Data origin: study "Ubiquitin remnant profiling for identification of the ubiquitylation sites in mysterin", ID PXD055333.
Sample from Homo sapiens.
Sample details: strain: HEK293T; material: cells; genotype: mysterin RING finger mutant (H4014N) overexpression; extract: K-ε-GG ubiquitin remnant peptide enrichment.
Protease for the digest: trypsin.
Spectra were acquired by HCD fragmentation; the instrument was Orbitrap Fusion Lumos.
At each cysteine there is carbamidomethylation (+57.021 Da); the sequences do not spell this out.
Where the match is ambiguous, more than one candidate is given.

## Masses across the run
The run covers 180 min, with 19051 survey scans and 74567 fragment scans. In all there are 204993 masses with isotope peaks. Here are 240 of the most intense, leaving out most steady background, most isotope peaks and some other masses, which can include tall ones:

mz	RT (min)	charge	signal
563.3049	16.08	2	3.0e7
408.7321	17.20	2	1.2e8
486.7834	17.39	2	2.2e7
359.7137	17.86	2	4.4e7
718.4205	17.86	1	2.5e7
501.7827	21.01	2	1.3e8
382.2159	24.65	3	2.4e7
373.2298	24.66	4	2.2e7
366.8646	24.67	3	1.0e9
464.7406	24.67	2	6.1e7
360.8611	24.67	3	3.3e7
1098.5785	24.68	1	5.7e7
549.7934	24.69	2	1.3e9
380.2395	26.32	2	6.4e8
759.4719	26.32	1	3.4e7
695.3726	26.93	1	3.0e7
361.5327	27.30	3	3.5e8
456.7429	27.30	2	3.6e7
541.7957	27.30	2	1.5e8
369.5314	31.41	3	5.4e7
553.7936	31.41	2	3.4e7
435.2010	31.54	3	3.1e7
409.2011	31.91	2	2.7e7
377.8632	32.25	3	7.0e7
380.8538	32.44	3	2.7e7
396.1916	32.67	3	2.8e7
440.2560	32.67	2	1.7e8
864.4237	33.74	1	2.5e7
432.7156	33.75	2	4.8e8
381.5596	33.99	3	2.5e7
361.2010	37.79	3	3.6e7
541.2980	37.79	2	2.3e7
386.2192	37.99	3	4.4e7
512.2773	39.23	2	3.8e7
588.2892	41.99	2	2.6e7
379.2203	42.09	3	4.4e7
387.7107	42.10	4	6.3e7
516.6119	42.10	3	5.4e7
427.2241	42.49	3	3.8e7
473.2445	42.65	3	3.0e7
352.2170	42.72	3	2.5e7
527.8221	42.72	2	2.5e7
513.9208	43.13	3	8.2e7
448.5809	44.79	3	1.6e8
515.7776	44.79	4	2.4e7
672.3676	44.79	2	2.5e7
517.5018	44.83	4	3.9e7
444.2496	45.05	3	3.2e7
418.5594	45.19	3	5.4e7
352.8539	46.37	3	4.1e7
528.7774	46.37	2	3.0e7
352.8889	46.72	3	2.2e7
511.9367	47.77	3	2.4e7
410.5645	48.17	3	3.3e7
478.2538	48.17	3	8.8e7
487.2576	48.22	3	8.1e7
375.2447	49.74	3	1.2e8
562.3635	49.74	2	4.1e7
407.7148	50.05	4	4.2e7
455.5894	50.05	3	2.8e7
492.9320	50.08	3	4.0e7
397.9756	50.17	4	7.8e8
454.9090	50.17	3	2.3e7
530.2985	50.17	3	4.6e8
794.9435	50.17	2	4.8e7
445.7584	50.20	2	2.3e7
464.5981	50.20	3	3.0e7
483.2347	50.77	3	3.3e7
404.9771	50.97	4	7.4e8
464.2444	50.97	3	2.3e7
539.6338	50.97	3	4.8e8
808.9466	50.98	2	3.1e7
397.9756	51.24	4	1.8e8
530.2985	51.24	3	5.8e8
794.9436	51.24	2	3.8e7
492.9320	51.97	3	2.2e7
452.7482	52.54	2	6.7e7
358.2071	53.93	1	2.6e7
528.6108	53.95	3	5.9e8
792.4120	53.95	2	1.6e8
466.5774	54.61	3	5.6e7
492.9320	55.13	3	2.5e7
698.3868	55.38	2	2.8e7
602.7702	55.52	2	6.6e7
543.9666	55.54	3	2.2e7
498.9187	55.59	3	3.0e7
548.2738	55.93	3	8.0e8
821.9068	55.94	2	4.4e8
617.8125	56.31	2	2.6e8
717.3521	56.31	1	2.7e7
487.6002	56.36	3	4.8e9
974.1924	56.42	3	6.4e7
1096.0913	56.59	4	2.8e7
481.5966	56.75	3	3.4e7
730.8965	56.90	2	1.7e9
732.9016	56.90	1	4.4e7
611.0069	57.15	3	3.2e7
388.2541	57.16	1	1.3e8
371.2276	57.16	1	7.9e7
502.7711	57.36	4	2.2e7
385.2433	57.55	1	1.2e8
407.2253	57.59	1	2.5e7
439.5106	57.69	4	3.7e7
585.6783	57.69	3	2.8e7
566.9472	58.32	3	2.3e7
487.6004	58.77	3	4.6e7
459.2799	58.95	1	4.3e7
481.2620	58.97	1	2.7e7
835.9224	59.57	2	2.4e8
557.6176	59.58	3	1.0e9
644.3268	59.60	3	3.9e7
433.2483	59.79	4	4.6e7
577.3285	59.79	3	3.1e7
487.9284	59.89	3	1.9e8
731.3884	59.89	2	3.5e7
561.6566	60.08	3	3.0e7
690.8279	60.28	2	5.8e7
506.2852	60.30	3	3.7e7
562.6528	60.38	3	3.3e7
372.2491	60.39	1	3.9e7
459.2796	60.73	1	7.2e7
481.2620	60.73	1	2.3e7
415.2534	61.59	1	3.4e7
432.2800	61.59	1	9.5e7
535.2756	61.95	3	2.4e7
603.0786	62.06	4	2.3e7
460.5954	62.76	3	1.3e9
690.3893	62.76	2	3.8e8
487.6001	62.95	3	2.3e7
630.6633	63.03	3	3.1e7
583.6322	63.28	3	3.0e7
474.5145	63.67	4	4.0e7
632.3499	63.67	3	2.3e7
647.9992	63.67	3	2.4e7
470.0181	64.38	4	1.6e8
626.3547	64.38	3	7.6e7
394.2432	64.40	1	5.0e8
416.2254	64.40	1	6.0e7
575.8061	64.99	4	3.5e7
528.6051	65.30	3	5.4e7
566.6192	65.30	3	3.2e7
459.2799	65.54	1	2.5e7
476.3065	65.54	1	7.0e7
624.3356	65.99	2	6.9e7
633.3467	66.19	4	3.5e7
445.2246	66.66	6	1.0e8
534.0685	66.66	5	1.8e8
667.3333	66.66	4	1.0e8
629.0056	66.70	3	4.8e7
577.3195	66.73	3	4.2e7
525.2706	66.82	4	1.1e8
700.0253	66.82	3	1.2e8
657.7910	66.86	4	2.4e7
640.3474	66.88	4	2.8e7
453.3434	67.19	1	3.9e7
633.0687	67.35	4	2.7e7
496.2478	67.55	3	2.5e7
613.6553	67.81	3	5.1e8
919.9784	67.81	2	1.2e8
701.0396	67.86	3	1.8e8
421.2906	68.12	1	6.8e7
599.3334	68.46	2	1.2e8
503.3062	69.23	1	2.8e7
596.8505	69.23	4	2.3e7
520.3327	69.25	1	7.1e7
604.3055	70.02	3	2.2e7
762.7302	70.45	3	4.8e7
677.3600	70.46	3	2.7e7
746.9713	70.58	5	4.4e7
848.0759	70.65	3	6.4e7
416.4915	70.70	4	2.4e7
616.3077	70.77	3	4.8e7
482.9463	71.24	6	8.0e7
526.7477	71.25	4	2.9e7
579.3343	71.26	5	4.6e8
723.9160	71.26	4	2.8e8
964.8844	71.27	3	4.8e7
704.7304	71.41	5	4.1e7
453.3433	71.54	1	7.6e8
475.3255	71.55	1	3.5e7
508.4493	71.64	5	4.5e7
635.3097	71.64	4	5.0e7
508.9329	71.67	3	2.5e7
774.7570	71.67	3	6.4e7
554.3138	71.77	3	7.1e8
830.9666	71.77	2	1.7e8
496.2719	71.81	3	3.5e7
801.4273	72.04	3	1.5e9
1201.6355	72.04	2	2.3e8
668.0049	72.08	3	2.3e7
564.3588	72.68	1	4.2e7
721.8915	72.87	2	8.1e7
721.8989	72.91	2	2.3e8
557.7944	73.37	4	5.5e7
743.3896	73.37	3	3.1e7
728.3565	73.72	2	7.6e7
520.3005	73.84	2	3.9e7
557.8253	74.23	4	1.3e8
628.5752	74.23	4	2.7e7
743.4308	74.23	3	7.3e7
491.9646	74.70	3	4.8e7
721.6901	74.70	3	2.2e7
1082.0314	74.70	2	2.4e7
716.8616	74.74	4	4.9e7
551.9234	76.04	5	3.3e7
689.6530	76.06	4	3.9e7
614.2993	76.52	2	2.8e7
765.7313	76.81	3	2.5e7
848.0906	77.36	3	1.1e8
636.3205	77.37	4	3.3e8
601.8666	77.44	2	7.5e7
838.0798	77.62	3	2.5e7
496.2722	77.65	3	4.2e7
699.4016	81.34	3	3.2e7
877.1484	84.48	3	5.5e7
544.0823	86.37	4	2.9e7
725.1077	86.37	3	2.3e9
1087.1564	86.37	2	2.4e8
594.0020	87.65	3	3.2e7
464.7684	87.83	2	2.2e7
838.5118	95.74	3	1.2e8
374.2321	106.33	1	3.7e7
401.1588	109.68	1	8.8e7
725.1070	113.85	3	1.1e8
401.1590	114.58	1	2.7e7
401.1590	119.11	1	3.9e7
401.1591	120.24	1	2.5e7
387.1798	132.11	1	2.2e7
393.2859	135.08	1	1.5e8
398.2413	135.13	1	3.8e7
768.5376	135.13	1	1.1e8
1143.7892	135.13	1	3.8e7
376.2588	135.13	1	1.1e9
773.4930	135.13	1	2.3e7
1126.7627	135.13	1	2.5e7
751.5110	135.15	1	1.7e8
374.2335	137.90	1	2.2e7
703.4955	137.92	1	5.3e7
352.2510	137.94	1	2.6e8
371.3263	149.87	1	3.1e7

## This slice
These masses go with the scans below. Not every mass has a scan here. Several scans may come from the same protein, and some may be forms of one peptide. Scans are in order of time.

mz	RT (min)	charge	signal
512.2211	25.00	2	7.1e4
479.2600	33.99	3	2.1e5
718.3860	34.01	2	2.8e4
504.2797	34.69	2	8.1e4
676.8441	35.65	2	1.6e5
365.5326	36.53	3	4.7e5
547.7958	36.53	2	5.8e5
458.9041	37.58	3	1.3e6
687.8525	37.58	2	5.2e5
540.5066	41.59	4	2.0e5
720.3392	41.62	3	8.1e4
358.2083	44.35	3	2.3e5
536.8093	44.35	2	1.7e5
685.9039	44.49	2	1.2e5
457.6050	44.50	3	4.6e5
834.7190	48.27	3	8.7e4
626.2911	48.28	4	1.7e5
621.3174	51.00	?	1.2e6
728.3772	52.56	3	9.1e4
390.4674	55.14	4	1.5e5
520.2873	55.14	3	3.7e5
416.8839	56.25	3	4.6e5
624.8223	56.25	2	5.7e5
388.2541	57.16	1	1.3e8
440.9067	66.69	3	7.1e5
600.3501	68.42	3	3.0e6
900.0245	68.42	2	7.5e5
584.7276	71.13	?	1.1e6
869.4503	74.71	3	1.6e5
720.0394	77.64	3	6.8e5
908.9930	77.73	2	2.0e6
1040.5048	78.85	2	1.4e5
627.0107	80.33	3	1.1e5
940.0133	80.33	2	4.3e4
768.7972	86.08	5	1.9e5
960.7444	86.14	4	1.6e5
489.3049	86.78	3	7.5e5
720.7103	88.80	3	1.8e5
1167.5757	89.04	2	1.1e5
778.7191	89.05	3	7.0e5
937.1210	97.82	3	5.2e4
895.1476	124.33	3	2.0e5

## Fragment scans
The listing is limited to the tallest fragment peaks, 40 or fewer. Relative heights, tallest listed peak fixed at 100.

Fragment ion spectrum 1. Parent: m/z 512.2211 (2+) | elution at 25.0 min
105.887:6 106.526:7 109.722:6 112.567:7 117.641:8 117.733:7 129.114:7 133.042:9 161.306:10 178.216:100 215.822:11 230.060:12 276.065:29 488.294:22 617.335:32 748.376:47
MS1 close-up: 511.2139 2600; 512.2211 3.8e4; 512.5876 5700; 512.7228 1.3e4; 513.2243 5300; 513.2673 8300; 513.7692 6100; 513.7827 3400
Peak labels:
488.294  y3 +AK(gg)R
617.335  y4 +E
748.376  y5 +M
276.065  b2 +CD
133.042  a1
129.114  immonium R
Candidate: CDMEAK(gg)R
Confidence: 0.99
From: Ras-related protein Rab-13 (RAB13, P51153)

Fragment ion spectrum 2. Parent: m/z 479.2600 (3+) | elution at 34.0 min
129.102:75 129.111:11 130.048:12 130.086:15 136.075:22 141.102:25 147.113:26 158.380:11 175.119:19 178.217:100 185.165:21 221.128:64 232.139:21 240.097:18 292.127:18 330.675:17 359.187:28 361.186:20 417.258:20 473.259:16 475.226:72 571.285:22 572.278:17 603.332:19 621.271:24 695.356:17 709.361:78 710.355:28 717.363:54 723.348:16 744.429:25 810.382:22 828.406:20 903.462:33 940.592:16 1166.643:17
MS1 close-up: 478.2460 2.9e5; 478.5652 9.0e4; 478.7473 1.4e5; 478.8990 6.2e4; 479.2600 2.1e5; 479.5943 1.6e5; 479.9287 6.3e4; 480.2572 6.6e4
Peak labels:
175.119  y1 +R
232.139  y2 +G
361.186  y3 +E
475.226  y4 +N
717.363  y5 +K(gg)
359.187  y5(2+)
903.462  y7 +SV
473.259  p-H2O(3+)
136.075  immonium Y
Candidate: KIYQSVK(gg)NEGR
Confidence: 0.99
From: Helicase-like transcription factor (HLTF, Q14527)

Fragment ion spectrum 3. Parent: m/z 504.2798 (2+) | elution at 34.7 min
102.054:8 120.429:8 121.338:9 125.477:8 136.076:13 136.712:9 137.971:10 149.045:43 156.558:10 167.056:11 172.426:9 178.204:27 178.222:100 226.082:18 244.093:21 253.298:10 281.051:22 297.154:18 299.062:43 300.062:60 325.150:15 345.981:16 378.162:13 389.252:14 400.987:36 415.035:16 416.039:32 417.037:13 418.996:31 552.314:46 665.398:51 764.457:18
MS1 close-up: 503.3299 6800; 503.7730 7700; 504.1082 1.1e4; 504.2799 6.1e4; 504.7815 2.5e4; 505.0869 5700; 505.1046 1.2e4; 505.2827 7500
Peak labels:
389.252  y2 +K(gg)K
552.314  y3 +Y
665.398  y4 +L
244.093  b2 +EN
226.082  b2-H2O
325.150  b3-H2O
102.054  a1
136.076  immonium Y
Candidate: ENVLYK(gg)K
Confidence: 0.80
Lower-ranked matches: ENVLYKK(gg) (prob. 0.15)
Positional isomers that this scan does not fully resolve.
From: 26S proteasome regulatory subunit 4 (PSMC1, P62191)

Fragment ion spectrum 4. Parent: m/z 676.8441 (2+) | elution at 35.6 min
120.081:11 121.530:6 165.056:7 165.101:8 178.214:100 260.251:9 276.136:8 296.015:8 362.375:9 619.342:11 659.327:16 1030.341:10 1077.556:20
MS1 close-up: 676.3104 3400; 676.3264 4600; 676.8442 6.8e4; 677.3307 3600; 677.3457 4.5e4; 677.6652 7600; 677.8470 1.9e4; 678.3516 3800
Peak labels:
619.342  y7
1077.556  y10 +SEK(gg)
276.136  b2 +FQ
120.081  immonium F
Candidate: FQSEK(gg)AAGSVSK
Confidence: 0.60
From: Mitochondrial fission 1 protein (FIS1, Q9Y3D6), if the peptide is right

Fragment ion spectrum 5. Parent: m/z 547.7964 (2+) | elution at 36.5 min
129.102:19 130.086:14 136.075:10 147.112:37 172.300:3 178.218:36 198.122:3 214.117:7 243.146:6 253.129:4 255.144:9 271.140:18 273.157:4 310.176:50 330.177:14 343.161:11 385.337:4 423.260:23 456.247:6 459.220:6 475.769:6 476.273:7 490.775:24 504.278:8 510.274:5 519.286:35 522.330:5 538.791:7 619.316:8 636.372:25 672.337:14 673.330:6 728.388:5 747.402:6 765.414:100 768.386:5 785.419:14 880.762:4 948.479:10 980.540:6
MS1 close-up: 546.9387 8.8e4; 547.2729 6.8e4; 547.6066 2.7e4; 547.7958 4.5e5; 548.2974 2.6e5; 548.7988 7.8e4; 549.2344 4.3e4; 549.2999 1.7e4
Peak labels:
147.112  y1 +K
310.176  y2 +Y
423.260  y3 +L
522.330  y4 +V
636.372  y5 +N
765.414  y6 +E
504.278  y7(2+) +K(gg)
330.177  b2 +SK(gg)
459.220  b3 +E
672.337  b5 +NV
785.419  b6 +L
948.479  b7 +Y
129.102  y1-H2O
130.086  y1-NH3
747.402  y6-H2O
768.386  b6-NH3
538.791  p-H2O(2+)
214.117  int. NV
343.161  int. ENV
456.247  int. ENVL
136.075  immonium Y
Candidate: SK(gg)ENVLYK
Confidence: 0.99
From: 26S proteasome regulatory subunit 4 (PSMC1, P62191)

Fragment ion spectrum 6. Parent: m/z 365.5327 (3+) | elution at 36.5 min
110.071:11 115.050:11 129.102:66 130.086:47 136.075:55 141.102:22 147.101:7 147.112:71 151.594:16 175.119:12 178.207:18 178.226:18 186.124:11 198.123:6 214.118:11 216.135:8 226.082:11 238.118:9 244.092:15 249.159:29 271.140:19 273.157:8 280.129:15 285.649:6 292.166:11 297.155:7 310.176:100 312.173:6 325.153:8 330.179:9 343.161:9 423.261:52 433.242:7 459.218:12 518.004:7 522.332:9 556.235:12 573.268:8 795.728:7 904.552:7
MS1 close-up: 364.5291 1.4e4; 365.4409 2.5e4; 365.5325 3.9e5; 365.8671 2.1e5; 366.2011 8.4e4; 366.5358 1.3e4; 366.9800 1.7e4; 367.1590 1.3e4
Same neutral mass as scan 5, in a different charge state and at about the same time. Recurring here: scan 5's b2, b3, y1, y2, y3 and y4.
Peak labels:
147.112  y1 +K
310.176  y2 +Y
423.261  y3 +L
522.332  y4 +V
330.179  b2 +SK(gg)
459.218  b3 +E
573.268  b4 +N
129.102  y1-H2O
130.086  y1-NH3
292.166  y2-H2O
312.173  b2-H2O
556.235  b4-NH3
186.124  int. NV-CO
214.118  int. NV
226.082  int. EN-H2O
244.092  int. EN
325.153  int. ENV-H2O
343.161  int. ENV
136.075  immonium Y
Candidate: SK(gg)ENVLYK
Confidence: 0.99
From: 26S proteasome regulatory subunit 4 (PSMC1, P62191)

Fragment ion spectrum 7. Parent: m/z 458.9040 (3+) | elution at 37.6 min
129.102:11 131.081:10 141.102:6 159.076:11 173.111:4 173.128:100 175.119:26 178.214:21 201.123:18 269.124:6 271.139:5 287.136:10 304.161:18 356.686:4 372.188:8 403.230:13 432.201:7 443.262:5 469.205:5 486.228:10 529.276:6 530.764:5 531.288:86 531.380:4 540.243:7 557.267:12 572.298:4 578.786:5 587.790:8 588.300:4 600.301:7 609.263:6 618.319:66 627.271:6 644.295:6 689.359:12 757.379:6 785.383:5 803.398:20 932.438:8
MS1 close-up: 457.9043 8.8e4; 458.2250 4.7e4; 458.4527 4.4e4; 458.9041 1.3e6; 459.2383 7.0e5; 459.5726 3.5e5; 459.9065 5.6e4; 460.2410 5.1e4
Peak labels:
175.119  y1 +R
304.161  y2 +E
403.230  y3 +V
531.288  y5 +AG
618.319  y6 +S
689.359  y7 +A
803.398  y8 +N
932.438  y9 +E
587.790  y10(2+) +K(gg)
201.123  b2 +SI
443.262  b3 +K(gg)
572.298  b4 +E
757.379  b6 +NA
287.136  y2-NH3
785.383  y8-H2O
578.786  y10-H2O(2+)
173.128  a2
131.081  int. AS-CO
159.076  int. AS
372.188  int. K(gg)E
486.228  int. K(gg)EN
557.267  int. K(gg)ENA
Candidate: SIK(gg)ENASAGVER
Confidence: 0.99
From: Ras-related protein Rab-13 (RAB13, P51153)

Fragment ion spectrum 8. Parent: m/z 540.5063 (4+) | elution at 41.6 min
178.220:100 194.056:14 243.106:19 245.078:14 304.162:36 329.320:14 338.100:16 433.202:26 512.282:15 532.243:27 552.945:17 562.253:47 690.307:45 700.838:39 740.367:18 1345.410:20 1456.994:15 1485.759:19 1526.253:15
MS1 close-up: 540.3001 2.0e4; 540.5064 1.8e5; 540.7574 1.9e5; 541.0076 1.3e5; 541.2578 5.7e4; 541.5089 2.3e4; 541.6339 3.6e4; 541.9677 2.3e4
Peak labels:
304.162  y2 +ER
433.202  y3 +E
562.253  y4 +E
690.307  y5 +Q
700.838  y10(2+)
243.106  b2 +NQ
Candidate: NQEQMKPLEEK(gg)QEEER
Confidence: 0.90
From: 26S proteasome regulatory subunit 4 (PSMC1, P62191)

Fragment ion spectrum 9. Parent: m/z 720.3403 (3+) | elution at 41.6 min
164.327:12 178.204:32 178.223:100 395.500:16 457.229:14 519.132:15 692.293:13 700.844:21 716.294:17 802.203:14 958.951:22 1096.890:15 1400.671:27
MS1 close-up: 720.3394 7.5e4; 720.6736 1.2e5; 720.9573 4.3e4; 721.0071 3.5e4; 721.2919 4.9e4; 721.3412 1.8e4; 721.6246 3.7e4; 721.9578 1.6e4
Peak labels:
1400.671  y10
700.844  y10(2+)
958.951  y14(2+)
Candidate: NQEQMKPLEEK(gg)QEEER
Confidence: 0.60
From: 26S proteasome regulatory subunit 4 (PSMC1, P62191), if the peptide is right

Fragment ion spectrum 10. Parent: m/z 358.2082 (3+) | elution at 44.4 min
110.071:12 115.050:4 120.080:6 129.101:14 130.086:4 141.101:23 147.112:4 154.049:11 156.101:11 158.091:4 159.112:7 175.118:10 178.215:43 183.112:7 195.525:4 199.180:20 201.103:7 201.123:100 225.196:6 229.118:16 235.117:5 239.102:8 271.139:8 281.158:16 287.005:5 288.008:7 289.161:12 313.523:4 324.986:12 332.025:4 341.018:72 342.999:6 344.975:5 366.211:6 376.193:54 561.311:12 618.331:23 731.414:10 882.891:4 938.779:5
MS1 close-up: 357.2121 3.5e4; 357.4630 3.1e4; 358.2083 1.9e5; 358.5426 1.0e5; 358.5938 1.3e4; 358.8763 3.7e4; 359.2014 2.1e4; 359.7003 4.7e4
Peak labels:
175.118  y1 +R
289.161  y3 +GG
376.193  y4 +S
618.331  y5 +K(gg)
731.414  y6 +L
366.211  y6(2+)
229.118  b2 +DI
158.091  y1-NH3
201.123  a2
Candidate: DILLK(gg)SGGR
Confidence: 0.99
From: Ras-related protein Rab-13 (RAB13, P51153)

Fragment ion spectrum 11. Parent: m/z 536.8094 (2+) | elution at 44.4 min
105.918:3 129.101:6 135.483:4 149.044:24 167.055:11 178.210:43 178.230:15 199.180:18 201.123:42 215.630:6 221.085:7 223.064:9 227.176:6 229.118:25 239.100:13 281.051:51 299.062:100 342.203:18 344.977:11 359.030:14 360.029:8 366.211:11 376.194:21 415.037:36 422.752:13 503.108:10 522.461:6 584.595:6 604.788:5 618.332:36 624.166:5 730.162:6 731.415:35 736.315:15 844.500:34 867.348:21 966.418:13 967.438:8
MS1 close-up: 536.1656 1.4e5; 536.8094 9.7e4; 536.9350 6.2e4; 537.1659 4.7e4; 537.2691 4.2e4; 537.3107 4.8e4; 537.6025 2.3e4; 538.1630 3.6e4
Same neutral mass as scan 10, at another charge and at about the same time. The peaks in common include that scan's b2, y4, y5, y6 and y6(2+).
Peak labels:
376.194  y4
618.332  y5 +K(gg)
731.415  y6 +L
366.211  y6(2+)
844.500  y7 +L
422.752  y7(2+)
229.118  b2 +DI
342.203  b3 +L
201.123  a2
Candidate: DILLK(gg)SGGR
Confidence: 0.99
From: Ras-related protein Rab-13 (RAB13, P51153)

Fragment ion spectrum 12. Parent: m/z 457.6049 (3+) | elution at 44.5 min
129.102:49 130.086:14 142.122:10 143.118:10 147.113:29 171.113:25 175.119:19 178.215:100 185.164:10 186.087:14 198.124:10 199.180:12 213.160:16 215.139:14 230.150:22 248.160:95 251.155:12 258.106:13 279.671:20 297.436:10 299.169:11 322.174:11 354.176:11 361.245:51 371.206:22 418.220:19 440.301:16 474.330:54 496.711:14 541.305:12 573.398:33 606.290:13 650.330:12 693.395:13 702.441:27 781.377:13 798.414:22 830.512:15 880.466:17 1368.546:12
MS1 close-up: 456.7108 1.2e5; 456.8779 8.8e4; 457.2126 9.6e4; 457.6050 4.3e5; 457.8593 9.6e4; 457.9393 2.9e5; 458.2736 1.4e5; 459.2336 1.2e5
Peak labels:
147.113  y1 +K
248.160  y2 +T
361.245  y3 +I
474.330  y4 +I
573.398  y5 +V
702.441  y6 +E
830.512  y7 +Q
171.113  b2 +LG
299.169  b3 +Q
541.305  b4 +K(gg)
798.414  b6 +QE
129.102  y1-H2O
130.086  y1-NH3
230.150  y2-H2O
781.377  b6-NH3
880.466  b7-NH3
143.118  a2
185.164  int. VI-CO
186.087  int. GQ
213.160  int. VI
215.139  int. IT
371.206  int. QK(gg)
Candidate: LGQK(gg)QEVIITK
Confidence: 0.99
From: Helicase-like transcription factor (HLTF, Q14527)

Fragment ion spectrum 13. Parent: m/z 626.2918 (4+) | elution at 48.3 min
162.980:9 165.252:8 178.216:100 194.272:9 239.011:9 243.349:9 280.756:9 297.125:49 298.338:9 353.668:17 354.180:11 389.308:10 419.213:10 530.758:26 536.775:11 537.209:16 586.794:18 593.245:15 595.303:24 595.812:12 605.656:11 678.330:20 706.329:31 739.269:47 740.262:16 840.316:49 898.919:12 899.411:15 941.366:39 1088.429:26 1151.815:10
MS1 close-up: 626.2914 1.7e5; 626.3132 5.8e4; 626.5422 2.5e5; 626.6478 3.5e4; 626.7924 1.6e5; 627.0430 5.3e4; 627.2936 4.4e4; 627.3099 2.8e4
Peak labels:
537.209  y4
739.269  y6 +SD
840.316  y7 +T
941.366  y8 +T
1088.429  y9 +F
898.919  y14(2+)
593.245  b6
297.125  b6(2+)
706.329  b7 +L
353.668  b7(2+)
586.794  b11(2+)
678.330  a7
354.180  int. PQQ
Candidate: HSGSSHLPQQLK(gg)FTTSDSCDR
Confidence: 0.90
From: TLE family member 5 (TLE5, Q08117)

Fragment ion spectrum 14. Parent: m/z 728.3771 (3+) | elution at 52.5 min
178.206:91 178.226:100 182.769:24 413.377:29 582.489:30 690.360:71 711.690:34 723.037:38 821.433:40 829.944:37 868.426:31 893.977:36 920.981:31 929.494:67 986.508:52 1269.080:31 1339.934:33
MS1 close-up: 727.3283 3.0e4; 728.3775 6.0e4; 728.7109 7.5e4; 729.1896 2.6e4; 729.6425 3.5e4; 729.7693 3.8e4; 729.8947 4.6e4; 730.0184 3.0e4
Peak labels:
829.944  y13(2+)
893.977  y14(2+) +Q
929.494  y15(2+) +A
986.508  y16(2+) +N
690.360  y17(3+) +P
821.433  y13-NH3(2+)
920.981  y15-NH3(2+)
Candidate: NPNAQQTK(gg)AVLDLESERR
Confidence: 0.60
From: Helicase-like transcription factor (HLTF, Q14527), if the peptide is right

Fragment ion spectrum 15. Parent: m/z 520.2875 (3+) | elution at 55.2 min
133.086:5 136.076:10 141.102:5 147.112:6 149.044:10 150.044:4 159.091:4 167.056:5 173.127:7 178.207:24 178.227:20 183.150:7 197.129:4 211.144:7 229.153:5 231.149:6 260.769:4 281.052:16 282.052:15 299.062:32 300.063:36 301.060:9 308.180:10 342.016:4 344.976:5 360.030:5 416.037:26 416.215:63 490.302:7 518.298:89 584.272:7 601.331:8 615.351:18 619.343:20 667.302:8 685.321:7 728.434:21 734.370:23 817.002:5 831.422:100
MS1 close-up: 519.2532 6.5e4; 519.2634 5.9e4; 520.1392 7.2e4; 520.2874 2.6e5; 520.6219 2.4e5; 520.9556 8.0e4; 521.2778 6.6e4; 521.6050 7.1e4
Peak labels:
147.112  y1 +K
490.302  y3 +K(gg)T
619.343  y4 +E
734.370  y5 +D
831.422  y6 +P
416.215  y6(2+)
518.298  b4
615.351  b5 +P
308.180  b5(2+)
728.434  b6 +L
601.331  y4-H2O
183.150  int. PL-CO
211.144  int. PL
584.272  int. PDEK(gg)
685.321  int. PDEK(gg)T
Candidate: KIEFPLPDEK(gg)TK
Confidence: 0.65
Lower-ranked matches: KIEFPLPDEKTK(gg) (prob. 0.35)
Positional isomers that this scan does not fully resolve.
From: 26S proteasome regulatory subunit 4 (PSMC1, P62191)

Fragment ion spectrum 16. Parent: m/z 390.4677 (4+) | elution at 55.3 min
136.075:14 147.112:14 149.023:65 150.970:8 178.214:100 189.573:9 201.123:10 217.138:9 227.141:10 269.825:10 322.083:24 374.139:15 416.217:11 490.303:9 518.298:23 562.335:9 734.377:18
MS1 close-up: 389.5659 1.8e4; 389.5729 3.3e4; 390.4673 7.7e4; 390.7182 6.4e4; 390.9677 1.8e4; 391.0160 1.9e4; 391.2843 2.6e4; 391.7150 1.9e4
Peak labels:
147.112  y1 +K
490.303  y3 +K(gg)T
734.377  y5 +DE
416.217  y6(2+) +P
518.298  b4
Candidate: KIEFPLPDEK(gg)TK
Confidence: 0.85
From: 26S proteasome regulatory subunit 4 (PSMC1, P62191)

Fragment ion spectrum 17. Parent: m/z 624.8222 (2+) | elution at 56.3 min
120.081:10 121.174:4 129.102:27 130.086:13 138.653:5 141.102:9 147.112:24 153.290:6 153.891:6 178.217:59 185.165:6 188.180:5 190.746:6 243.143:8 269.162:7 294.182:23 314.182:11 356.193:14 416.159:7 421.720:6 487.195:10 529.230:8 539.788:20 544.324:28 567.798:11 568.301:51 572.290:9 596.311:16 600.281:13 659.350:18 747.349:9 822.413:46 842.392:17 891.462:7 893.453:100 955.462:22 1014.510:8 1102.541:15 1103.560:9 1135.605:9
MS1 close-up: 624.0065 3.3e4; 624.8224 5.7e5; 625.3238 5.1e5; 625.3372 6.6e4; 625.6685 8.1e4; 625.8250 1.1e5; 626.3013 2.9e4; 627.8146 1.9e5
Peak labels:
147.112  y1 +K
294.182  y2 +F
544.324  y4 +HL
659.350  y5 +D
822.413  y6 +Y
893.453  y7 +A
1135.605  y8 +K(gg)
568.301  y8(2+)
356.193  b2 +(ac)-AK(gg)
842.392  b6
955.462  b7 +L
1102.541  b8 +F
129.102  y1-H2O
130.086  y1-NH3
572.290  b4-H2O
314.182  int. K(gg)A
416.159  int. YDH
487.195  int. AYDH
120.081  immonium F
Candidate: (ac)-AK(gg)AYDHLFK
Confidence: 0.99
From: Ras-related protein Rab-13 (RAB13, P51153)

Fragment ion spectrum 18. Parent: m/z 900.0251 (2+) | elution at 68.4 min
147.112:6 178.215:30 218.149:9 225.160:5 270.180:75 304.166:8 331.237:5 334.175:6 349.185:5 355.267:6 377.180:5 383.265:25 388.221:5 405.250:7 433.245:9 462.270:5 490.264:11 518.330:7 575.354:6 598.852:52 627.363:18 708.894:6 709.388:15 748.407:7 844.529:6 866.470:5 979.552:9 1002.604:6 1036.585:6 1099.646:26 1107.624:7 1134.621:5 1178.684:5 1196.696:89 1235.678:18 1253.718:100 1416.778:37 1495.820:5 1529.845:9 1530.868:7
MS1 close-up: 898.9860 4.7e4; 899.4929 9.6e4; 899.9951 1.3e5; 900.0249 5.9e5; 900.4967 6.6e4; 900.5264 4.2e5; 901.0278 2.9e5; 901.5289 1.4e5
Peak labels:
147.112  y1 +K
218.149  y2 +A
331.237  y3 +L
844.529  y7
1099.646  y10 +PGT
1196.696  y11 +P
598.852  y11(2+)
1253.718  y12 +G
627.363  y12(2+)
1416.778  y13 +Y
708.894  y13(2+)
270.180  b3 +GVI
383.265  b4 +L
1178.684  y11-H2O
355.267  a4
334.175  int. LYG
Candidate: GVILYGPPGTGK(gg)TLLAK
Confidence: 0.99
From: 26S proteasome regulatory subunit 4 (PSMC1, P62191)

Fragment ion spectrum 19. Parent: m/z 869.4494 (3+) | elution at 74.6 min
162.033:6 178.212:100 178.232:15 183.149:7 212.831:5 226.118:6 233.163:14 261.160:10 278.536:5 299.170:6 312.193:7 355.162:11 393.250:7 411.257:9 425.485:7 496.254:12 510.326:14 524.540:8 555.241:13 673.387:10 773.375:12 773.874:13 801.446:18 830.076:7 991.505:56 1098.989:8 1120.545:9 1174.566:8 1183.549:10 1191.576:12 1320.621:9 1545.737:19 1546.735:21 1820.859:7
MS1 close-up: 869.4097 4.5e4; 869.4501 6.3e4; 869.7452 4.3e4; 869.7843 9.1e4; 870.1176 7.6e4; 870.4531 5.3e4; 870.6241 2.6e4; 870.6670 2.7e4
Peak labels:
991.505  y8
496.254  y8(2+)
1120.545  y9 +E
1191.576  y10 +A
1320.621  y11 +E
1545.737  y13 +PQ
773.375  y13(2+)
261.160  b2 +LF
1174.566  y10-NH3
233.163  a2
312.193  int. PIT
355.162  int. PQE
411.257  int. PITV
510.326  int. PITVV
555.241  int. PQEAE
673.387  int. PITVVY
773.874  y13(2+) M+1
1546.735  y13 M+1
Candidate: LFPITVVYQPQEAEPTTSK(gg)SEK
Confidence: 0.90
From: Probable ATP-dependent RNA helicase DHX34 (DHX34, Q14147)

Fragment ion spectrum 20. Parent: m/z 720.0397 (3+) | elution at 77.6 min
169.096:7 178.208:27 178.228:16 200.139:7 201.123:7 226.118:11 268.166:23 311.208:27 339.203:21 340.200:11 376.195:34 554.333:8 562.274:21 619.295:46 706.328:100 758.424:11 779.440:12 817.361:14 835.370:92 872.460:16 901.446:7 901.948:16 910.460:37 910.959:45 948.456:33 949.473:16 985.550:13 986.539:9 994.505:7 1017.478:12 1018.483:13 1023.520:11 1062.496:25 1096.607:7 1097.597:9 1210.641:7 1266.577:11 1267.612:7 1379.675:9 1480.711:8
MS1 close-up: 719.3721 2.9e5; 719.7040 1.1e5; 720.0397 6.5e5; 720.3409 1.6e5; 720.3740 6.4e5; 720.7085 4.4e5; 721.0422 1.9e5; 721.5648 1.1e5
Peak labels:
376.195  y4
562.274  y5 +W
619.295  y6 +G
706.328  y7 +S
835.370  y8 +E
948.456  y9 +L
1062.496  y10 +N
1266.577  y12 +GF
1379.675  y13 +L
1480.711  y14 +T
910.460  y16(2+) +PK(gg)
994.505  y18(2+) +PA
268.166  b3 +LGP
339.203  b4 +A
779.440  b7 +PK(gg)T
1096.607  b10 +LGF
817.361  y8-H2O
901.446  y16-H2O(2+)
901.948  y16-NH3(2+)
311.208  a4
169.096  int. PA
226.118  int. GPA
340.200  int. PK(gg)
554.333  int. PK(gg)TL
758.424  int. PK(gg)TLGF
910.959  y16(2+) M+1
Candidate: LGPAPK(gg)TLGFNLESGWGSGR
Confidence: 0.99
From: Helicase-like transcription factor (HLTF, Q14527)

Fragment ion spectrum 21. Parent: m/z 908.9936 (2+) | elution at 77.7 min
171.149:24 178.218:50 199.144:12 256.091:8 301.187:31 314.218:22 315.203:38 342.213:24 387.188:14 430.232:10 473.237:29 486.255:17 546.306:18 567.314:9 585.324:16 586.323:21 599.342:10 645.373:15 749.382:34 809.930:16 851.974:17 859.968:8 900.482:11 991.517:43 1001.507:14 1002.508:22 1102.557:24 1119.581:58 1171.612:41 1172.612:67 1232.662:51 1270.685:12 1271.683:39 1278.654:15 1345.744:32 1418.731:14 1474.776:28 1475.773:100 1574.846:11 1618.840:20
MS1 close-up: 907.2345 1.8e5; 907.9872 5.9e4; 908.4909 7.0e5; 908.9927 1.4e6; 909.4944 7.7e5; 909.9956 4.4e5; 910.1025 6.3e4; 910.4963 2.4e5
Peak labels:
301.187  y3 +GPK
473.237  y5 +GD
586.323  y6 +L
749.382  y7 +Y
991.517  y8 +K(gg)
1119.581  y9 +Q
1232.662  y10 +I
1345.744  y11 +L
1474.776  y12 +E
1618.840  y14 +GS
809.930  y14(2+)
199.144  b2 +VV
585.324  b6
1102.557  y9-NH3
567.314  b6-H2O
171.149  a2
900.482  p-NH3(2+)
387.188  int. GSEL
Candidate: VVGSELIQK(gg)YLGDGPK
Confidence: 0.99
From: 26S proteasome regulatory subunit 4 (PSMC1, P62191)

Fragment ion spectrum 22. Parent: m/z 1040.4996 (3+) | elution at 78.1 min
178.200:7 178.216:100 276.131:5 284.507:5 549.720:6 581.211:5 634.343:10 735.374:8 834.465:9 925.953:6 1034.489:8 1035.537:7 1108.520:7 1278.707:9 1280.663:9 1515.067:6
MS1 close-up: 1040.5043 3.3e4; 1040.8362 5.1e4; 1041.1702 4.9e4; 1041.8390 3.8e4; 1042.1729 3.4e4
Peak labels: no ion series assigned
Candidate: unassigned

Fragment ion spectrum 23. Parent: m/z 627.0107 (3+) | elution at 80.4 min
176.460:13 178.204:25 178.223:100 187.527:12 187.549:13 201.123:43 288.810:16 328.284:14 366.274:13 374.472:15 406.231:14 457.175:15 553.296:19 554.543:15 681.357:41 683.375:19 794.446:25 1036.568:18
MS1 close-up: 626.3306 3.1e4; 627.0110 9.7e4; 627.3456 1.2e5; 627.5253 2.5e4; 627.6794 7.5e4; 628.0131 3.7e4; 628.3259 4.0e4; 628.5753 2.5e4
Peak labels:
406.231  y4
553.296  y5 +F
681.357  y6 +Q
794.446  y7 +L
1036.568  y9 +EL
683.375  y11(2+) +SK(gg)
201.123  a2
Candidate: EVATLSK(gg)ELLQFTASK
Confidence: 0.90
From: Probable ATP-dependent RNA helicase DHX34 (DHX34, Q14147)

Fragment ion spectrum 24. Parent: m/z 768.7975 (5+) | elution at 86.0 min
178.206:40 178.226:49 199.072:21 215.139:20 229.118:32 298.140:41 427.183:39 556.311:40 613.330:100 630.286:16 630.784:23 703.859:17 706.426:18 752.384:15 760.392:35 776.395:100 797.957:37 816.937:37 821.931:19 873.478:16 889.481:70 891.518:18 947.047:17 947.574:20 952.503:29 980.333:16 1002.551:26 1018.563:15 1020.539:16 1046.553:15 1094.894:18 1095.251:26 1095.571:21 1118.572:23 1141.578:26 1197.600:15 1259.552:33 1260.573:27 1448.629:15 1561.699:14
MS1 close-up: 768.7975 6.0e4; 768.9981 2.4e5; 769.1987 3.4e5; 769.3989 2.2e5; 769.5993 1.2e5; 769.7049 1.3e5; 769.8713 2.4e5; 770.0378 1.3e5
Peak labels:
556.311  y6
613.330  y7 +G
776.395  y8 +Y
889.481  y9 +L
1002.551  y10 +I
797.957  y15(2+)
947.047  y18(2+) +GIK
1094.894  y29(3+)
1095.571  b28(3+)
199.072  b2-H2O
298.140  b3-H2O
427.183  b4-H2O
215.139  int. LT
229.118  int. VE
706.426  int. PPK(gg)GVI
Candidate: ESVELPLTHPEYYEEMGIKPPK(gg)GVILYGPPGTGK
Confidence: 0.60
From: 26S proteasome regulatory subunit 4 (PSMC1, P62191), if the peptide is right

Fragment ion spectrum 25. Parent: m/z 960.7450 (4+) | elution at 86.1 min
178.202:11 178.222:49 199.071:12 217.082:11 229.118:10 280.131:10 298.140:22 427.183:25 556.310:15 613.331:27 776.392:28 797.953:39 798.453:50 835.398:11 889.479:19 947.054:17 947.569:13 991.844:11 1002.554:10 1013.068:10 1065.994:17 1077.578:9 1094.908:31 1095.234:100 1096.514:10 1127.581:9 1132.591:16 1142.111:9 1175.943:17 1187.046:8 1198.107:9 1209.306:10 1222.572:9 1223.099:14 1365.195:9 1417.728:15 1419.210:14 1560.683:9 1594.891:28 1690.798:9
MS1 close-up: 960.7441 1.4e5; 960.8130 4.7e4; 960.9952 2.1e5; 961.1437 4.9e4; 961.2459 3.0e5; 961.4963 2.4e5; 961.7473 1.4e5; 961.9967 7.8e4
Peak labels:
556.310  y6
613.331  y7 +G
776.392  y8 +Y
889.479  y9 +L
1002.554  y10 +I
1594.891  y15
797.953  y15(2+)
947.054  y18(2+) +GIK
1417.728  y25(2+)
1094.908  y29(3+)
1132.591  y30(3+) +L
217.082  b2 +ES
199.071  b2-H2O
298.140  b3-H2O
427.183  b4-H2O
835.398  b14-H2O(2+)
229.118  int. VE
798.453  y15(2+) M+1
1095.234  y29(3+) M+1
Candidate: ESVELPLTHPEYYEEMGIKPPK(gg)GVILYGPPGTGK
Confidence: 0.90
From: 26S proteasome regulatory subunit 4 (PSMC1, P62191)

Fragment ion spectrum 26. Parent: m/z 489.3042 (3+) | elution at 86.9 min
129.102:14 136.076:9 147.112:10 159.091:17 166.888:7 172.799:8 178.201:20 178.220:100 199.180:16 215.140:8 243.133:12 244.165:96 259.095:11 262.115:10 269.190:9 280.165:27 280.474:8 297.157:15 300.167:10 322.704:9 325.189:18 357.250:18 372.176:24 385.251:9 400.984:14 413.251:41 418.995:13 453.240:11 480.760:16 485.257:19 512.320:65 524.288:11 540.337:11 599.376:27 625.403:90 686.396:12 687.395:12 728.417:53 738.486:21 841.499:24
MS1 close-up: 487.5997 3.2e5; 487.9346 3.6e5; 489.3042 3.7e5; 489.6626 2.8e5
Peak labels:
147.112  y1 +K
244.165  y2 +P
357.250  y3 +L
599.376  y5 +EL
728.417  y6 +E
841.499  y7 +L
300.167  b2 +K(gg)G
413.251  b3 +I
512.320  b4 +V
625.403  b5 +L
738.486  b6 +L
129.102  y1-H2O
385.251  a3
215.140  int. LE-CO
243.133  int. LE
372.176  int. LEE
485.257  int. LLEE
Candidate: K(gg)GIVLLEELLPK
Confidence: 0.99
From: Mitochondrial fission 1 protein (FIS1, Q9Y3D6)

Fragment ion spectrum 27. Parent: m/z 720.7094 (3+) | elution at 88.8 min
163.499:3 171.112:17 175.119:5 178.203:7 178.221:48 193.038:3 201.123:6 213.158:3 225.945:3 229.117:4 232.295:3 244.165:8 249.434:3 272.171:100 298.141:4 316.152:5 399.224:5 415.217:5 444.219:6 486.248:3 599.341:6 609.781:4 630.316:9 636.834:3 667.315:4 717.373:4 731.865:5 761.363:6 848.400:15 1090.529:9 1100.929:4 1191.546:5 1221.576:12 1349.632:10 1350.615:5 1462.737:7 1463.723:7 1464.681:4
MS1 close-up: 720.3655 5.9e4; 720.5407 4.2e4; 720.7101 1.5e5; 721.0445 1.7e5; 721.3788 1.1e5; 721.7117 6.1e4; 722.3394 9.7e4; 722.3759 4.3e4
Peak labels:
175.119  y1 +R
272.171  y2 +P
444.219  y4 +GD
630.316  y6 +SV
761.363  y7 +M
848.400  y8 +S
1090.529  y9 +K(gg)
1221.576  y10 +M
1349.632  y11 +Q
1462.737  y12 +L
731.865  y12(2+)
171.112  b2 +VA
399.224  b4 +LD
486.248  b5 +S
599.341  b6 +L
201.123  int. SL
229.117  int. LD
298.141  int. LDS-H2O
316.152  int. LDS
415.217  int. DSLV
Candidate: VALDSLVLQMK(gg)SMSVGDPR
Confidence: 0.99
From: Probable ATP-dependent RNA helicase DHX34 (DHX34, Q14147)

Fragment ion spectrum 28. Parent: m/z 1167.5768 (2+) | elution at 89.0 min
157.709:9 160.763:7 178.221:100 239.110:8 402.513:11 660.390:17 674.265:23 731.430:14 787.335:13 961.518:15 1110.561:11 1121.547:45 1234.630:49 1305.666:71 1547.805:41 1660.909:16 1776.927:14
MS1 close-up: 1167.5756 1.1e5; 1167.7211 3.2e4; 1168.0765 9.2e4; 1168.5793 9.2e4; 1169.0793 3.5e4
Peak labels:
660.390  y6
731.430  y7 +A
961.518  y9 +TE
1121.547  y10 +C
1234.630  y11 +I
1305.666  y12 +A
1547.805  y13 +K(gg)
1660.909  y14 +I
674.265  b7
Candidate: DDLSGADIK(gg)AICTEAGLMALR
Confidence: 0.90
From: 26S proteasome regulatory subunit 4 (PSMC1, P62191)

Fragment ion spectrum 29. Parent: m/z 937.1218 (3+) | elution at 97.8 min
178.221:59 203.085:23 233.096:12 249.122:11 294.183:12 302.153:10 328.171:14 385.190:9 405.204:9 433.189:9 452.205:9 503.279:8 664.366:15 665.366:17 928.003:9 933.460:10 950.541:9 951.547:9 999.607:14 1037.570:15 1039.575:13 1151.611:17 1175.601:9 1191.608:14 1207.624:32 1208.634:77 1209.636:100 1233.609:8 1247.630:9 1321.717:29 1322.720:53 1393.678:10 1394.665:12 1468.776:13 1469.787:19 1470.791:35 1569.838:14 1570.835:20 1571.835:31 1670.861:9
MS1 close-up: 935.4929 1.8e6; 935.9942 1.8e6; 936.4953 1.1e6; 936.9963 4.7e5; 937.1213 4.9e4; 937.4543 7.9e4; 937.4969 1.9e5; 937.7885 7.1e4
Peak labels:
503.279  y5
933.460  y9
1175.601  y10 +K(gg)
1393.678  y12 +M(ox)A
233.096  b2 +MT
328.171  b3-H2O
Candidate: MTLADDVTLDDLIM(ox)AK(gg)DDLSGADIK
Confidence: 0.35
Lower-ranked matches: MTLADDVTLDDLIM(ox)AKDDLSGADIK(gg) (prob. 0.25)
Positional isomers that this scan does not fully resolve.
From: 26S proteasome regulatory subunit 4 (PSMC1, P62191), if the peptide is right

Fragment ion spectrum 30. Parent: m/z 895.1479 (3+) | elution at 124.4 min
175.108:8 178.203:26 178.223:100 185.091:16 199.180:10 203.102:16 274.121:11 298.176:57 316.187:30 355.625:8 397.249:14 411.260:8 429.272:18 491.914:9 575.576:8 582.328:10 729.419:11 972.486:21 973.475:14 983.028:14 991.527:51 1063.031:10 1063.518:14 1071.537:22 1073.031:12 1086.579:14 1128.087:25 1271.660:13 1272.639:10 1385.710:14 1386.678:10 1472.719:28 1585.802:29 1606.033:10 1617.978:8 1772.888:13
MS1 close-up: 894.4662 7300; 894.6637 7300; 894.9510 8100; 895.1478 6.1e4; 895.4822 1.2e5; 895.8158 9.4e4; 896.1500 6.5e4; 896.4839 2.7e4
Peak labels:
397.249  y3 +HIK
582.328  y5 +GQ
729.419  y6 +F
972.486  y8 +DQ
1271.660  y10 +WI
1385.710  y11 +N
1472.719  y12 +S
1585.802  y13 +L
991.527  y17(2+)
1071.537  y18(2+) +C
1128.087  y19(2+) +I
203.102  b2 +TT
316.187  b3 +L
429.272  b4 +I
983.028  y17-NH3(2+)
1063.031  y18-NH3(2+)
185.091  b2-H2O
298.176  b3-H2O
411.260  b4-H2O
175.108  a2
274.121  int. IC
Candidate: TTLIICPLSVLSNWIDQFGQHIK
Confidence: 0.99
From: Helicase-like transcription factor (HLTF, Q14527)

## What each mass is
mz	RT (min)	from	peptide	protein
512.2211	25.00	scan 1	CDMEAK(gg)R	RAB13
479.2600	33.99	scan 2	KIYQSVK(gg)NEGR	HLTF
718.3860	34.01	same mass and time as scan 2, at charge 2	KIYQSVK(gg)NEGR	HLTF
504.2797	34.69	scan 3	ENVLYK(gg)K (site uncertain)	PSMC1
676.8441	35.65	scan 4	FQSEK(gg)AAGSVSK (uncertain)	FIS1, if the peptide is right
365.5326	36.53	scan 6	SK(gg)ENVLYK	PSMC1
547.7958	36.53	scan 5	SK(gg)ENVLYK	PSMC1
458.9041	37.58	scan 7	SIK(gg)ENASAGVER	RAB13
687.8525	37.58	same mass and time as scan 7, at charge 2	SIK(gg)ENASAGVER	RAB13
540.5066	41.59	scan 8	NQEQMKPLEEK(gg)QEEER	PSMC1
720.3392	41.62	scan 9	NQEQMKPLEEK(gg)QEEER (uncertain)	PSMC1, if the peptide is right
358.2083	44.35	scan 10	DILLK(gg)SGGR	RAB13
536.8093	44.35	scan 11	DILLK(gg)SGGR	RAB13
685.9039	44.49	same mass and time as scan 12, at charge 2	LGQK(gg)QEVIITK	HLTF
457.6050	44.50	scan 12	LGQK(gg)QEVIITK	HLTF
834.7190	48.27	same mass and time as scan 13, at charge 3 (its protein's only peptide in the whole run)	HSGSSHLPQQLK(gg)FTTSDSCDR	TLE5 (rests on one peptide)
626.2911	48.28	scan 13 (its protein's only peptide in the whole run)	HSGSSHLPQQLK(gg)FTTSDSCDR	TLE5 (rests on one peptide)
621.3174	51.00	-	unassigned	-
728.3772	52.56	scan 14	NPNAQQTK(gg)AVLDLESERR (uncertain)	HLTF, if the peptide is right
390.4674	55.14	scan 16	KIEFPLPDEK(gg)TK	PSMC1
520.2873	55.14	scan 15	KIEFPLPDEK(gg)TK (site uncertain)	PSMC1
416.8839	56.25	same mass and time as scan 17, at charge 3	(ac)-AK(gg)AYDHLFK	RAB13
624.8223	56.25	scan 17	(ac)-AK(gg)AYDHLFK	RAB13
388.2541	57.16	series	likely an ethoxylated polymer, one of a series with steps of C2H4O	-
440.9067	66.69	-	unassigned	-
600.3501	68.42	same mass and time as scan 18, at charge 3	GVILYGPPGTGK(gg)TLLAK	PSMC1
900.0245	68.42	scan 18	GVILYGPPGTGK(gg)TLLAK	PSMC1
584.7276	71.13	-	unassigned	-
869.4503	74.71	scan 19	LFPITVVYQPQEAEPTTSK(gg)SEK	DHX34
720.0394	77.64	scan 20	LGPAPK(gg)TLGFNLESGWGSGR	HLTF
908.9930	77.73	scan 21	VVGSELIQK(gg)YLGDGPK	PSMC1
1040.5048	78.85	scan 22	unassigned	-
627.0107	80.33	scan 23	EVATLSK(gg)ELLQFTASK	DHX34
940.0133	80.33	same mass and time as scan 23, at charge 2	EVATLSK(gg)ELLQFTASK	DHX34
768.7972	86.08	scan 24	ESVELPLTHPEYYEEMGIKPPK(gg)GVILYGPPGTGK (uncertain)	PSMC1, if the peptide is right
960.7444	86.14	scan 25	ESVELPLTHPEYYEEMGIKPPK(gg)GVILYGPPGTGK	PSMC1
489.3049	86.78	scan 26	K(gg)GIVLLEELLPK	FIS1
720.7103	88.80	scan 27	VALDSLVLQMK(gg)SMSVGDPR	DHX34
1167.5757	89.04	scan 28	DDLSGADIK(gg)AICTEAGLMALR	PSMC1
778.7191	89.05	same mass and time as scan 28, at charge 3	DDLSGADIK(gg)AICTEAGLMALR	PSMC1
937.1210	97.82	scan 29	MTLADDVTLDDLIM(ox)AK(gg)DDLSGADIK (only a guess)	PSMC1, if the peptide is right
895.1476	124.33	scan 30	TTLIICPLSVLSNWIDQFGQHIK	HLTF

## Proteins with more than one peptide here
- Scans 1, 7, 10, 11 and 17: 4 peptides of Ras-related protein Rab-13 (RAB13, P51153). These scans cover residues 2-10, 105-116, 123-129 and 168-176 of its 203 residues.
- Scans 2, 12, 20 and 30: 4 peptides of Helicase-like transcription factor (HLTF, Q14527). These scans cover residues 171-190, 477-499, 676-686 and 949-959 of its 1009 residues. Scan 14 may belong here too.
- Scans 3, 5, 6, 8, 15, 16, 18, 21, 25 and 28: 8 peptides of 26S proteasome regulatory subunit 4 (PSMC1, P62191). These scans cover residues 81-96, 199-237, 250-265, 350-361, 388-408 and 422-430 of its 440 residues. Scans 9, 24 and 29 may belong here too.
- Scans 19, 23 and 27: 3 peptides of Probable ATP-dependent RNA helicase DHX34 (DHX34, Q14147). These scans cover residues 335-356, 523-541 and 979-994 of its 1143 residues.